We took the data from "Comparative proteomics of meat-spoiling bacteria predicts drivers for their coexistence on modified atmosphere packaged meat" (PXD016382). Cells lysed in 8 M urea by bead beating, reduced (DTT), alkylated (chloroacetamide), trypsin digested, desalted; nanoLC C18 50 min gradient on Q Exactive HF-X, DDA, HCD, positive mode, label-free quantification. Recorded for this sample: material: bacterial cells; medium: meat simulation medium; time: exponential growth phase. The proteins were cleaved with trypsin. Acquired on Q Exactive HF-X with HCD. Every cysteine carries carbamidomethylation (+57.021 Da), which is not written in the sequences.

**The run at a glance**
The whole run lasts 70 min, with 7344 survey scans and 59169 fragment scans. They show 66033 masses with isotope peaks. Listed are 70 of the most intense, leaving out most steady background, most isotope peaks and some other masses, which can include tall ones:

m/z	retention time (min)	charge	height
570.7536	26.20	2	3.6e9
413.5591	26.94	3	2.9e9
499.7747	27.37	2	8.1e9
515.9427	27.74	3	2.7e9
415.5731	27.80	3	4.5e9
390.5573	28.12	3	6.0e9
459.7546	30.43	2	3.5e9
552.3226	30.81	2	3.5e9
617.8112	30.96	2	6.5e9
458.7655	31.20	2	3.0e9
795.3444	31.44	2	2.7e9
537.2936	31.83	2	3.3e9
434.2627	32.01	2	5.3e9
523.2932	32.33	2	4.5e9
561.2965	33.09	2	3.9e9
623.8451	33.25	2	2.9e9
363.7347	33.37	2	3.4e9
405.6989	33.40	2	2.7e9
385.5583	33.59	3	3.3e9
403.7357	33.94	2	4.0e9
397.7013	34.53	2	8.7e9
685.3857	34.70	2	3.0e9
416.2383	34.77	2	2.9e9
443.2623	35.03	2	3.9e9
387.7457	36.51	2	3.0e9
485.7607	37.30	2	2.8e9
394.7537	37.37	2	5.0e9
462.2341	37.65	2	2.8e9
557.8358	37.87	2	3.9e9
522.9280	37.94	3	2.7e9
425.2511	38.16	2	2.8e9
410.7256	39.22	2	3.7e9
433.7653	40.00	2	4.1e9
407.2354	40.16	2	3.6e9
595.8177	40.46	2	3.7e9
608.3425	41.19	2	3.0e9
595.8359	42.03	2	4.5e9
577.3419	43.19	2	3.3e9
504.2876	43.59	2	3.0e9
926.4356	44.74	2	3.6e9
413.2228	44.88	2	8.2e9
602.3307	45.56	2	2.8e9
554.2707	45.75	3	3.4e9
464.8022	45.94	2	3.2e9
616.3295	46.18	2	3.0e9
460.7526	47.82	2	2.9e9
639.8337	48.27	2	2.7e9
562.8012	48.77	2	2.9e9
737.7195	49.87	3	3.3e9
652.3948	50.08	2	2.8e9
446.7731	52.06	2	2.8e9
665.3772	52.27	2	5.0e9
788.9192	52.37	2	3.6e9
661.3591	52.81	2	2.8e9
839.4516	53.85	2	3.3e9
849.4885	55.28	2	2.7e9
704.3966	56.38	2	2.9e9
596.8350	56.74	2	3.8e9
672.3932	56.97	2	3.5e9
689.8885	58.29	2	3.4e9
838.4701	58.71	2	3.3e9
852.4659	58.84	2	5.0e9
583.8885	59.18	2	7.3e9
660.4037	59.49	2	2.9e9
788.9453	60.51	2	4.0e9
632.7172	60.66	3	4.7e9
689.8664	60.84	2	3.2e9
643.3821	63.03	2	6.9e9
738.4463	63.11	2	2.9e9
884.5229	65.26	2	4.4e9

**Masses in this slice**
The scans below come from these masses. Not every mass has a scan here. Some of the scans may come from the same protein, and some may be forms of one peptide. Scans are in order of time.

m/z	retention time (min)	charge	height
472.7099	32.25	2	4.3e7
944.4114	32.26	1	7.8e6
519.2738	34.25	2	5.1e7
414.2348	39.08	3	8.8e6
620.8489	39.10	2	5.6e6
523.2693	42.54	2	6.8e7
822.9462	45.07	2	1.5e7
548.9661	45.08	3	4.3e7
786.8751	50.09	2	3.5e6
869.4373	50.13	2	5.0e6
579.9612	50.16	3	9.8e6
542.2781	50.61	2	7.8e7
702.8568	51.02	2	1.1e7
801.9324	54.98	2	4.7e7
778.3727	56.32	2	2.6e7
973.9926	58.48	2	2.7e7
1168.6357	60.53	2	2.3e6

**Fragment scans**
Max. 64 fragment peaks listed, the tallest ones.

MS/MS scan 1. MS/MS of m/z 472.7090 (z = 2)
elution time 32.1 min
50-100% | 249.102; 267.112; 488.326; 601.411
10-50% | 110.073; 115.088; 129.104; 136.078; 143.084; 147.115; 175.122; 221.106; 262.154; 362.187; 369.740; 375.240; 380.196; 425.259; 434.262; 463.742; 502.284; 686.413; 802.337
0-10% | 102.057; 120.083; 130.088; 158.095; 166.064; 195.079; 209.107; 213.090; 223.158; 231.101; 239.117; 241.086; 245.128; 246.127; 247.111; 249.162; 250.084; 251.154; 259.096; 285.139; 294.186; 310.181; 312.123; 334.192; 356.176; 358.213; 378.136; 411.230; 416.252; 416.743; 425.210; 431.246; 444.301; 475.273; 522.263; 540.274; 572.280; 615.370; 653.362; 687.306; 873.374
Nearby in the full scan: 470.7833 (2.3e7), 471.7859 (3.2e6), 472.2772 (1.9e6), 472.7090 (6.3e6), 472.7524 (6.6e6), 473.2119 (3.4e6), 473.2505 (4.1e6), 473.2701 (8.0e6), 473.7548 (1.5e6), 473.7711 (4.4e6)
Sequences that fit: {"AADDFYDK": "90%"}
Annotated peaks: 115.088: a2, 136.078: imm. Y, 129.104: y1-H2O, 147.115: y1, 802.337: y6, 143.084: b2, 130.088: y1-NH3, 120.083: imm. F, 572.280: y4, 687.306: y5, 873.374: y7, 425.210: y3

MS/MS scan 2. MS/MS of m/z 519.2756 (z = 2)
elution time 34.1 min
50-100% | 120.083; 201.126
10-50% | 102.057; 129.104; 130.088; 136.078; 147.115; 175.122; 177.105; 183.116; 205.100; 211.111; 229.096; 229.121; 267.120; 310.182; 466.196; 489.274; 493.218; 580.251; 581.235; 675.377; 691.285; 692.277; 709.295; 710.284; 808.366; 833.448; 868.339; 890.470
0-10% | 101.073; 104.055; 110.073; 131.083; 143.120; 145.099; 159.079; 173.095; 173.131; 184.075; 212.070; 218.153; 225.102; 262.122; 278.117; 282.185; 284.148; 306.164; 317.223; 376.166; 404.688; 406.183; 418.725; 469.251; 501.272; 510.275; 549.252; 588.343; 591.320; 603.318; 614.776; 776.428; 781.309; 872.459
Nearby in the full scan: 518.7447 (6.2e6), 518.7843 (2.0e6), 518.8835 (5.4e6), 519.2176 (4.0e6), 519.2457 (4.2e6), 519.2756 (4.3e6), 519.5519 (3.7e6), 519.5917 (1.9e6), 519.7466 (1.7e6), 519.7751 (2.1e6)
Sequences that fit: {"FGGTSVGDVAK": "99%"}
Annotated peaks: 120.083: imm. F, 201.126: y2-NH3, 129.104: y1-H2O, 890.470: y10, 147.115: y1, 205.100: b2, 675.377: y7, 489.274: y5, 833.448: y9, 130.088: y1-NH3, 177.105: a2, 262.122: b3, 588.343: y6, 218.153: y2, 317.223: y3, 776.428: y8, 872.459: y10-H2O, 510.275: parent-H2O++

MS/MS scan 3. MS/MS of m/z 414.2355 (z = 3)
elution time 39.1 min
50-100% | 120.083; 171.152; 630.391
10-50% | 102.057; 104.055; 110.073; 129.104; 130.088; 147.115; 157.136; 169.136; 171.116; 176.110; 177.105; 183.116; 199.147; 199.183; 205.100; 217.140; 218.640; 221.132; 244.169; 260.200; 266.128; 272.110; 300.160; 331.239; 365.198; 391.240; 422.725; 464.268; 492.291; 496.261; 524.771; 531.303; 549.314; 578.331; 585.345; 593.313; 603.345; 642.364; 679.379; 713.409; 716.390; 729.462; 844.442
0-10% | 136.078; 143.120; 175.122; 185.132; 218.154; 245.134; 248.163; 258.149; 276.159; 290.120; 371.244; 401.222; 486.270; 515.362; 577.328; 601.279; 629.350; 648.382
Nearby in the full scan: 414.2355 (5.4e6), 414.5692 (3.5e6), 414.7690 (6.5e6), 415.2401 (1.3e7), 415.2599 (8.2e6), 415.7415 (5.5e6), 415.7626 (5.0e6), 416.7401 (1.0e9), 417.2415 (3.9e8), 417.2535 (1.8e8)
Sequences that fit: {"GAHVVEVGTMIK": "99%"}
Annotated peaks: 549.314: y5, 147.115: y1, 593.313: b6, 391.240: y3, 129.104: y1-H2O, 365.198: b4, 266.128: b3, 464.268: b5, 104.055: imm. M, 272.110: internal GTM-H2O, 531.303: y5-H2O, 130.088: y1-NH3, 110.073: imm. H, 260.200: y2, 492.291: y4, 102.057: imm. E, 258.149: internal VGT, 648.382: y6, 290.120: internal GTM
Probably mixed in: VVDALIAK (2+, m/z 414.77): 199.147: b2, 218.154: y2, 331.239: y3, 515.362: y5, 630.391: y6, 729.462: y7

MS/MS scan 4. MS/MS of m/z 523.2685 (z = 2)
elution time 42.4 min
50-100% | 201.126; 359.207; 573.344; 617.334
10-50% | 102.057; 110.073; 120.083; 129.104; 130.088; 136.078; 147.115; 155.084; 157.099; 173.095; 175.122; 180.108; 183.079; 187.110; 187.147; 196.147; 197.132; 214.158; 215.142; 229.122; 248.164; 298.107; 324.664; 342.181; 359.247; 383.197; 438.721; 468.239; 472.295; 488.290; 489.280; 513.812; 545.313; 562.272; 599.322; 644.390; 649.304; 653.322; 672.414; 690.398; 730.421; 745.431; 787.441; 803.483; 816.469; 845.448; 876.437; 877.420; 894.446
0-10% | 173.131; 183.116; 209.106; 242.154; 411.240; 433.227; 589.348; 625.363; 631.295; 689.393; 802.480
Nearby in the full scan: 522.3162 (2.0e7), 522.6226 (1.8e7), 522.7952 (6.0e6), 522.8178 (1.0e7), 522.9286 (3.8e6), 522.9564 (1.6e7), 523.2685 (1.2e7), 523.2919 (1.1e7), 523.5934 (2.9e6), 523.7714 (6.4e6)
Sequences that fit: {"EADLEEALR": "99%"}
Annotated peaks: 617.334: y5, 488.290: y4, 175.122: y1, 845.448: y7, 173.095: a2, 730.421: y6, 298.107: b3-H2O, 183.079: b2-H2O, 102.057: a1, 359.247: y3, 599.322: y5-H2O
Probably mixed in: QLAHESIDVTLPSR (3+, m/z 522.62): 242.154: b2, 359.207: y3, 472.295: y4, 573.344: y5, 672.414: y6, 787.441: y7, 894.446: b8

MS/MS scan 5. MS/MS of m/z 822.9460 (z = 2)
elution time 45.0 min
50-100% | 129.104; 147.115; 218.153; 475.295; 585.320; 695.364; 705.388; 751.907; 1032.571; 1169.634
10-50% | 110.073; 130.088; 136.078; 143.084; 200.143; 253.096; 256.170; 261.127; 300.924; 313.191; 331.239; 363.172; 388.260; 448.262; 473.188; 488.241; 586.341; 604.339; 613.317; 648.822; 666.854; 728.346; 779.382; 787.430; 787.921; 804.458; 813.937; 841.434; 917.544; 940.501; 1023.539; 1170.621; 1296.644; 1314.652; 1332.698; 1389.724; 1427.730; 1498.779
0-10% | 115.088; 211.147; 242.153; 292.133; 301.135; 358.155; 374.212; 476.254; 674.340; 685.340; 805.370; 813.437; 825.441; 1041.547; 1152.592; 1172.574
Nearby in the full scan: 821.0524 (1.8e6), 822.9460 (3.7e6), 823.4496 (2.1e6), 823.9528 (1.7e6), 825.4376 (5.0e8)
Sequences that fit: {"AAIGYHDLVTESGLAK": "99%"}
Annotated peaks: 585.320: y11++, 218.153: y2, 1032.571: y10, 1169.634: y11, 695.364: y13++, 751.907: y14++, 147.115: y1, 705.388: y7, 475.295: y5, 129.104: y1-H2O, 940.501: b9, 917.544: y9, 804.458: y8, 313.191: b4, 613.317: b6, 728.346: b7, 841.434: b8, 1389.724: y13, 813.937: parent-H2O++, 1314.652: b13, 130.088: y1-NH3, 110.073: imm. H, 448.262: a5, 388.260: y4, 666.854: y12++, 787.430: y15++, 604.339: y6, 1427.730: b14, 136.078: imm. Y, 1296.644: b13-H2O, 1023.539: b10-H2O, 143.084: b2, 200.143: y2-H2O, 256.170: b3, 648.822: b13-H2O++, 1498.779: b15, 1332.698: y12, 331.239: y3, 253.096: internal HD, 473.188: internal GYHD, 1041.547: b10, 115.088: a2, 358.155: internal GYH, 476.254: b5, 1152.592: b11-H2O, 301.135: internal YH, 242.153: internal AIG, 813.437: a8

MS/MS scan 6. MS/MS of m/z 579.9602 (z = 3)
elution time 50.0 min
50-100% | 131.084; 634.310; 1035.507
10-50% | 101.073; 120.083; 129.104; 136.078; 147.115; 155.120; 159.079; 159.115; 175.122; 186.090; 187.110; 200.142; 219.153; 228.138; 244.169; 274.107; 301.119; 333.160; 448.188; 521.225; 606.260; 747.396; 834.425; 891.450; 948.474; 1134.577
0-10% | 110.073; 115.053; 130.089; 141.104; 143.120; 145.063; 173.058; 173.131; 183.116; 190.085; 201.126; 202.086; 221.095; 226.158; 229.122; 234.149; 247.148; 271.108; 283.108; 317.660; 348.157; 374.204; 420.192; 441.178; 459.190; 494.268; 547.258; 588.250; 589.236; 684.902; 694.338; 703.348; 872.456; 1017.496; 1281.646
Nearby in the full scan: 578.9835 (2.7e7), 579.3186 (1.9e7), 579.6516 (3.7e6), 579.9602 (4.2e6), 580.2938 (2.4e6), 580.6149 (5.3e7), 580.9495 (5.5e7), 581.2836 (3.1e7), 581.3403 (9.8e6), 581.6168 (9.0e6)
Sequences that fit: {"YGIQWMLHSQPYSK": "90%"}
Annotated peaks: 136.078: imm. Y, 147.115: y1, 494.268: y4, 221.095: b2, 694.338: y11-NH3++, 110.073: imm. H, 234.149: y2, 130.089: y1-NH3

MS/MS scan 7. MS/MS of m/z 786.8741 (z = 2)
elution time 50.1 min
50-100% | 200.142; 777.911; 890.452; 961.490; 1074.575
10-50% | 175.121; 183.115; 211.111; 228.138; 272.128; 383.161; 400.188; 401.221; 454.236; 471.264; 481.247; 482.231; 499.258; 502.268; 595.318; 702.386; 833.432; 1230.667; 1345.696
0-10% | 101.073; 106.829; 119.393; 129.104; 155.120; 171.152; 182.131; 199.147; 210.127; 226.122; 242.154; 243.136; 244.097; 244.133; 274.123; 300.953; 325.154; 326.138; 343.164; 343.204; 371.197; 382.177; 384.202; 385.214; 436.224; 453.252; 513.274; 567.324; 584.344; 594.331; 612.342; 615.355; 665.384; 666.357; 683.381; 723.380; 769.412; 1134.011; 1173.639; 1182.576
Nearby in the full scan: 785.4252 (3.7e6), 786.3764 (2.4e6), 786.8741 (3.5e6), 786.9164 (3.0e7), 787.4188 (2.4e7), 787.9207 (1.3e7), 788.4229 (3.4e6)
Sequences that fit: unassigned

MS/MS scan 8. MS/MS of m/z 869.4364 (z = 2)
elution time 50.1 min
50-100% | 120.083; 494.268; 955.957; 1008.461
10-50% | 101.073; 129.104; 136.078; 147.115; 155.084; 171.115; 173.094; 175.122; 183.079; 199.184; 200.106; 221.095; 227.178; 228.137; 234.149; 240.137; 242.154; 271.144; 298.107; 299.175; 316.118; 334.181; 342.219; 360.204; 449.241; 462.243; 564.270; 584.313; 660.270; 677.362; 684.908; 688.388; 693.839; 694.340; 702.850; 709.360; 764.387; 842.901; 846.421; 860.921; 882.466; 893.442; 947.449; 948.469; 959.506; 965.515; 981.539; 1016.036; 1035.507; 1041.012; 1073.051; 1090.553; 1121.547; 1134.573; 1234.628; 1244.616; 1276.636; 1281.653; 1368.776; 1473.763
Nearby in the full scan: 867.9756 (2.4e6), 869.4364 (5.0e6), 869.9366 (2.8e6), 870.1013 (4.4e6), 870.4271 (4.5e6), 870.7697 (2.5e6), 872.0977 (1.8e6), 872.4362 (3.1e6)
Same neutral mass as scan 6, at another charge and at about the same time. The peaks in common include that scan's b2, y1, y2 and y4.
Sequences that fit: {"YGIQWMLHSQPYSK": "99%"}
Annotated peaks: 494.268: y4, 1276.636: y10, 846.421: y7, 1090.553: y9, 959.506: y8, 129.104: y1-H2O, 234.149: y2, 709.360: y6, 860.921: parent-NH3++, 334.181: b3, 694.340: y11-NH3++, 147.115: y1, 136.078: imm. Y, 101.073: imm. Q, 1244.616: b10, 462.243: b4, 221.095: b2, 299.175: internal GIQ, 693.839: y11-H2O++, 702.850: y11++
Probably mixed in: EADFNTAQEKPAALIDESLDNSTK (3+, m/z 869.77): 316.118: b3, 449.241: y4, 564.270: y5, 764.387: y7, 1008.461: y9, 1121.547: y10, 1234.628: y11, 1473.763: y14

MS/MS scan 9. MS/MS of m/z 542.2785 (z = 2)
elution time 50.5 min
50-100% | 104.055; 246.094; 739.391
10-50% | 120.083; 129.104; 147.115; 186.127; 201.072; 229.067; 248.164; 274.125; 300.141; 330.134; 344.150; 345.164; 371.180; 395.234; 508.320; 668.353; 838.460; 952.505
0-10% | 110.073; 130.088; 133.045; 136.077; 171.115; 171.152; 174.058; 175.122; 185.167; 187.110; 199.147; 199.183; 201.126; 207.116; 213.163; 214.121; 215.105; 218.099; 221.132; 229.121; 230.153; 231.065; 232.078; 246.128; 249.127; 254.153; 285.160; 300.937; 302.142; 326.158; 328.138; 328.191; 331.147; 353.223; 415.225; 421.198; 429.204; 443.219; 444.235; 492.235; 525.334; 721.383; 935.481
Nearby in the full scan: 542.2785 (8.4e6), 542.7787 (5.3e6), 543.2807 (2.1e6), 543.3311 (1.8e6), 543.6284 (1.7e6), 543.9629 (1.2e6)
Sequences that fit: {"MNVACIFTK": "99%"}
Annotated peaks: 246.094: b2, 104.055: imm. M, 739.391: y6, 838.460: y7, 668.353: y5, 395.234: y3, 345.164: b3, 952.505: y8, 229.067: b2-NH3, 248.164: y2, 147.115: y1, 186.127: internal NV-CO, 120.083: imm. F, 508.320: y4, 274.125: internal CI, 129.104: y1-H2O, 331.147: internal VAC, 232.078: internal AC, 221.132: internal FT-CO, 935.481: y8-NH3, 214.121: internal NV, 130.088: y1-NH3, 218.099: a2, 249.127: internal FT, 328.138: b3-NH3, 171.115: internal VA, 721.383: y6-H2O, 421.198: internal CIF, 492.235: internal ACIF, 444.235: internal VACI, 133.045: imm. C(cam), 230.153: y2-H2O, 285.160: internal NVA

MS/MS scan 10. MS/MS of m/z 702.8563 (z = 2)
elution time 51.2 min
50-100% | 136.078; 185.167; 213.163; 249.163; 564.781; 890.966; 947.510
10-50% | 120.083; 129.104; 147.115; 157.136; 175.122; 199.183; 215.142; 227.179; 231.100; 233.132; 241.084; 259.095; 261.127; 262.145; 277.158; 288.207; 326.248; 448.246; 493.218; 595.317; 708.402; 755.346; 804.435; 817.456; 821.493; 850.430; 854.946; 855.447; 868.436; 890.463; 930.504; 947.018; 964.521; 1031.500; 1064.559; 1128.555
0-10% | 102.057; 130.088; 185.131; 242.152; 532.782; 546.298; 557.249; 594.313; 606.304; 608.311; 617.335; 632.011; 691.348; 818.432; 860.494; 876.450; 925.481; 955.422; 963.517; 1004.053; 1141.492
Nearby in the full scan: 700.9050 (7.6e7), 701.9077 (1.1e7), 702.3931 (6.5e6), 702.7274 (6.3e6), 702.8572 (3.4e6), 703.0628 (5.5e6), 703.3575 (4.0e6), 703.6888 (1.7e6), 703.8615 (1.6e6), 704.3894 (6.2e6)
Sequences that fit: {"IYPYLM[Oxidation]FENAK": "99%"}
Annotated peaks: 564.781: y9++, 249.163: a2, 136.078: imm. Y, 1064.559: y9-CH4SO, 1128.555: y9, 868.436: y7, 147.115: y1, 129.104: y1-H2O, 277.158: b2, 755.346: y6, 804.435: y7-CH4SO, 850.430: y7-H2O, 120.083: imm. F, 1031.500: y8, 130.088: y1-NH3, 608.311: y5, 102.057: imm. E, 532.782: y9-CH4SO++, 691.348: y6-CH4SO

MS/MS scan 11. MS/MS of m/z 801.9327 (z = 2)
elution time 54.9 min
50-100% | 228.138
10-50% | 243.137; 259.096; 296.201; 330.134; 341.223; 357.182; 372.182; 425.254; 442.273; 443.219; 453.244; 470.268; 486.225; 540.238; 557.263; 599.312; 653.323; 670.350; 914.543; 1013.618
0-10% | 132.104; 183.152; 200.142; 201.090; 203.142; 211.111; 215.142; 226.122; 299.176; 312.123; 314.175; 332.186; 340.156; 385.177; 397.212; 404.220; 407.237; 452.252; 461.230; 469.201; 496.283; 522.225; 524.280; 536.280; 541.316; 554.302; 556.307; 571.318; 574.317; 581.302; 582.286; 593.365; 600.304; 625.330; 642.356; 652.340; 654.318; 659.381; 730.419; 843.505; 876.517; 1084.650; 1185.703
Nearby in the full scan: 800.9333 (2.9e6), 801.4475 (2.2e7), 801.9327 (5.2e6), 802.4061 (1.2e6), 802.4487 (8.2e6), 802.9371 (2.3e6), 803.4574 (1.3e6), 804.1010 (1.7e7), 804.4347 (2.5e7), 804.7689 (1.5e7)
Sequences that fit: {"GGSDTTAVALAAALGAEK": "90%"}
Annotated peaks: 914.543: y10, 1013.618: y11, 730.419: y8, 843.505: y9, 571.318: y6-NH3, 642.356: y7-NH3, 1084.650: y12, 1185.703: y13, 659.381: y7, 404.220: y4

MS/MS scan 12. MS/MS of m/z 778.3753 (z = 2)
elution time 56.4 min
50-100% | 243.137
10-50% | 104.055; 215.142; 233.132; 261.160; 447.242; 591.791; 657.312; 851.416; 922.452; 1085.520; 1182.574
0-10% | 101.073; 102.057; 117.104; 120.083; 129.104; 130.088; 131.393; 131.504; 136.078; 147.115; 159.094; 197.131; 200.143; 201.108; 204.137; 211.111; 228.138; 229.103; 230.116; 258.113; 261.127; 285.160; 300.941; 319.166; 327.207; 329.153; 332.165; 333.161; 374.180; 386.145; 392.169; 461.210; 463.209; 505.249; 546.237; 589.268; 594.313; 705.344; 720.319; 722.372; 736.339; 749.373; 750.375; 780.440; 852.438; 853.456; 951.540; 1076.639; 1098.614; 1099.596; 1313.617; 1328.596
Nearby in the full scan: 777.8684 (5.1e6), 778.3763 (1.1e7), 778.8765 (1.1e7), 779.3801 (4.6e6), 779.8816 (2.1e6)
Sequences that fit: {"LEMPYAEQFWGGK": "99%"}
Annotated peaks: 243.137: b2, 1182.574: y10, 591.791: y10++, 215.142: a2, 922.452: y8, 233.132: internal PY-CO, 104.055: imm. M, 657.312: y11++, 1085.520: y9, 261.160: y3, 851.416: y7, 447.242: y4, 261.127: internal PY, 594.313: y5, 204.137: y2, 722.372: y6, 332.165: internal PYA, 1313.617: y11, 136.078: imm. Y, 461.210: internal PYAE, 129.104: y1-H2O, 736.339: internal PYAEQF, 374.180: b3, 392.169: internal MPY, 147.115: y1, 705.344: y6-NH3, 589.268: internal PYAEQ, 329.153: internal AEQ, 101.073: imm. Q, 201.108: internal MP-CO, 120.083: imm. F, 258.113: internal EQ, 230.116: internal EQ-CO, 229.103: internal MP, 102.057: imm. E, 159.094: imm. W, 463.209: internal MPYA, 130.088: y1-NH3

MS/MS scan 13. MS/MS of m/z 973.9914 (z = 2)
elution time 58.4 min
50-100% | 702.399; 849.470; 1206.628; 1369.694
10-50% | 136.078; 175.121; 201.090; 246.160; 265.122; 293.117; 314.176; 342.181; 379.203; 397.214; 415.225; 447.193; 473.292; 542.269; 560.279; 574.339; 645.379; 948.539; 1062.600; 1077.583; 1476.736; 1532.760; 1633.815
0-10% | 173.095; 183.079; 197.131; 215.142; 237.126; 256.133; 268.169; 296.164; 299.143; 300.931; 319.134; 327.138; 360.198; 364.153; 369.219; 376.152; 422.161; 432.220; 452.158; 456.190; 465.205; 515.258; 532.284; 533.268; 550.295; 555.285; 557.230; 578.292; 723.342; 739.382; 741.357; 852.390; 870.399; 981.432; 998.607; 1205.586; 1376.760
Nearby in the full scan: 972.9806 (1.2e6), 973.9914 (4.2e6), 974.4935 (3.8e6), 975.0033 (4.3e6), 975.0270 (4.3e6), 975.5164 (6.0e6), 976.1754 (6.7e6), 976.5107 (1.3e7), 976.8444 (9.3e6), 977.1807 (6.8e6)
Sequences that fit: {"EALTYYEEVFGATNIAR": "99%"}
Annotated peaks: 849.470: y8, 702.399: y7, 1369.694: y12, 1206.628: y11, 948.539: y9, 1077.583: y10, 397.214: b4-H2O, 201.090: b2, 1532.760: y13, 560.279: b5-H2O, 574.339: y5, 314.176: b3, 645.379: y6, 415.225: b4, 246.160: y2, 136.078: imm. Y, 1633.815: y14, 175.121: y1, 293.117: internal YE, 265.122: internal TY, 473.292: y4, 296.164: b3-H2O, 215.142: internal LT, 723.342: b6-H2O, 422.161: internal YEE, 173.095: a2, 578.292: b5, 183.079: b2-H2O, 237.126: internal TY-CO, 852.390: b7-H2O, 197.131: internal LT-H2O, 741.357: b6, 870.399: b7, 550.295: a5, 299.143: internal YY-CO, 327.138: internal YY, 981.432: b8-H2O, 557.230: internal TYYE

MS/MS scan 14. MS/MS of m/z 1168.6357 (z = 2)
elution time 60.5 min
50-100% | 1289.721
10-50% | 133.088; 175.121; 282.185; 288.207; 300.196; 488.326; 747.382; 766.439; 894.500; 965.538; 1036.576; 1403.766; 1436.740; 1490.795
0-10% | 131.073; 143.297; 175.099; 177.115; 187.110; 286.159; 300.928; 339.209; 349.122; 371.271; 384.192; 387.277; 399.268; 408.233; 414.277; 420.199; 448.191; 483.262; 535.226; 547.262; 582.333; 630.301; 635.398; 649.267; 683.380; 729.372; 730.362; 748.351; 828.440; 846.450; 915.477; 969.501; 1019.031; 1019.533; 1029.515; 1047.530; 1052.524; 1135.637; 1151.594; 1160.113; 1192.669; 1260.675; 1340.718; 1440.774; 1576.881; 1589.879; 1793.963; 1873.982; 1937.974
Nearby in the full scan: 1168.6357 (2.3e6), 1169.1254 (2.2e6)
Sequences that fit: {"VSIVGSGM[Oxidation]VSNPGVAAQMFTVLR": "90%"}
Annotated peaks: 1289.721: y12, 1036.576: y9, 1490.795: y14, 282.185: b3-H2O, 1403.766: y13, 965.538: y8, 300.196: b3, 288.207: y2, 766.439: y6, 175.121: y1, 894.500: y7, 488.326: y4, 747.382: b8, 448.191: internal M[Oxidation]VSN, 635.398: y5, 1192.669: y11, 1589.879: y15, 729.372: b8-H2O, 1047.530: b11, 387.277: y3, 846.450: b9, 1019.533: a11, 371.271: a4, 828.440: b9-H2O, 1135.637: y10, 349.122: internal GSGM[Oxidation], 399.268: b4, 1029.515: b11-H2O, 1160.113: parent-NH3++, 1937.974: y19, 187.110: b2, 582.333: b7-H2O, 683.380: b8-CH4SO, 1019.031: y20++, 915.477: b10-H2O, 969.501: y19++, 1873.982: y19-CH4SO

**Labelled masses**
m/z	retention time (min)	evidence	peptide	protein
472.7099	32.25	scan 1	AADDFYDK	PhnB-like domain-containing protein (A0A2X0QXM4)
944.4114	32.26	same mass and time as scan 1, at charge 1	AADDFYDK	PhnB-like domain-containing protein (A0A2X0QXM4)
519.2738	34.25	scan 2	FGGTSVGDVAK	Aspartokinase (A0A1D2LTU5)
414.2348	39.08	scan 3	GAHVVEVGTMIK	Aspartokinase (A0A1D2LTU5)
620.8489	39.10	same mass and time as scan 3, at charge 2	GAHVVEVGTMIK	Aspartokinase (A0A1D2LTU5)
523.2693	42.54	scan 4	EADLEEALR	Aspartokinase (A0A1D2LTU5)
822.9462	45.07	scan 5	AAIGYHDLVTESGLAK	Aspartokinase (A0A1D2LTU5)
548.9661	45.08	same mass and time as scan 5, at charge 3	AAIGYHDLVTESGLAK	Aspartokinase (A0A1D2LTU5)
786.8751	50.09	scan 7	unknown	-
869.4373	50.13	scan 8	YGIQWMLHSQPYSK	PhnB-like domain-containing protein (A0A2X0QXM4)
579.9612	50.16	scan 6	YGIQWMLHSQPYSK	PhnB-like domain-containing protein (A0A2X0QXM4)
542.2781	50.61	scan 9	MNVACIFTK	Aspartokinase (A0A1D2LTU5)
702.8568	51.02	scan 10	IYPYLM[Oxidation]FENAK	PhnB-like domain-containing protein (A0A2X0QXM4)
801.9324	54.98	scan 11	GGSDTTAVALAAALGAEK	Aspartokinase (A0A1D2LTU5)
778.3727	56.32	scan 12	LEMPYAEQFWGGK	PhnB-like domain-containing protein (A0A2X0QXM4)
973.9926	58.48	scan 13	EALTYYEEVFGATNIAR	PhnB-like domain-containing protein (A0A2X0QXM4)
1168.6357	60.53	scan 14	VSIVGSGM[Oxidation]VSNPGVAAQMFTVLR	Aspartokinase (A0A1D2LTU5)

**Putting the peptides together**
- Scans 1, 6, 8, 10, 12 and 13: 5 peptides of PhnB-like domain-containing protein (BTBSAS_10222, A0A2X0QXM4). These scans cover residues 5-32, 98-105, 114-126 and 134-147 of its 151 residues.
- Scans 2, 3, 4, 5, 9, 11 and 14: 7 peptides of Aspartokinase (CNY62_02760, A0A1D2LTU5). These scans cover residues 8-18, 151-168, 230-241, 274-282, 312-320 and 327-365 of its 403 residues.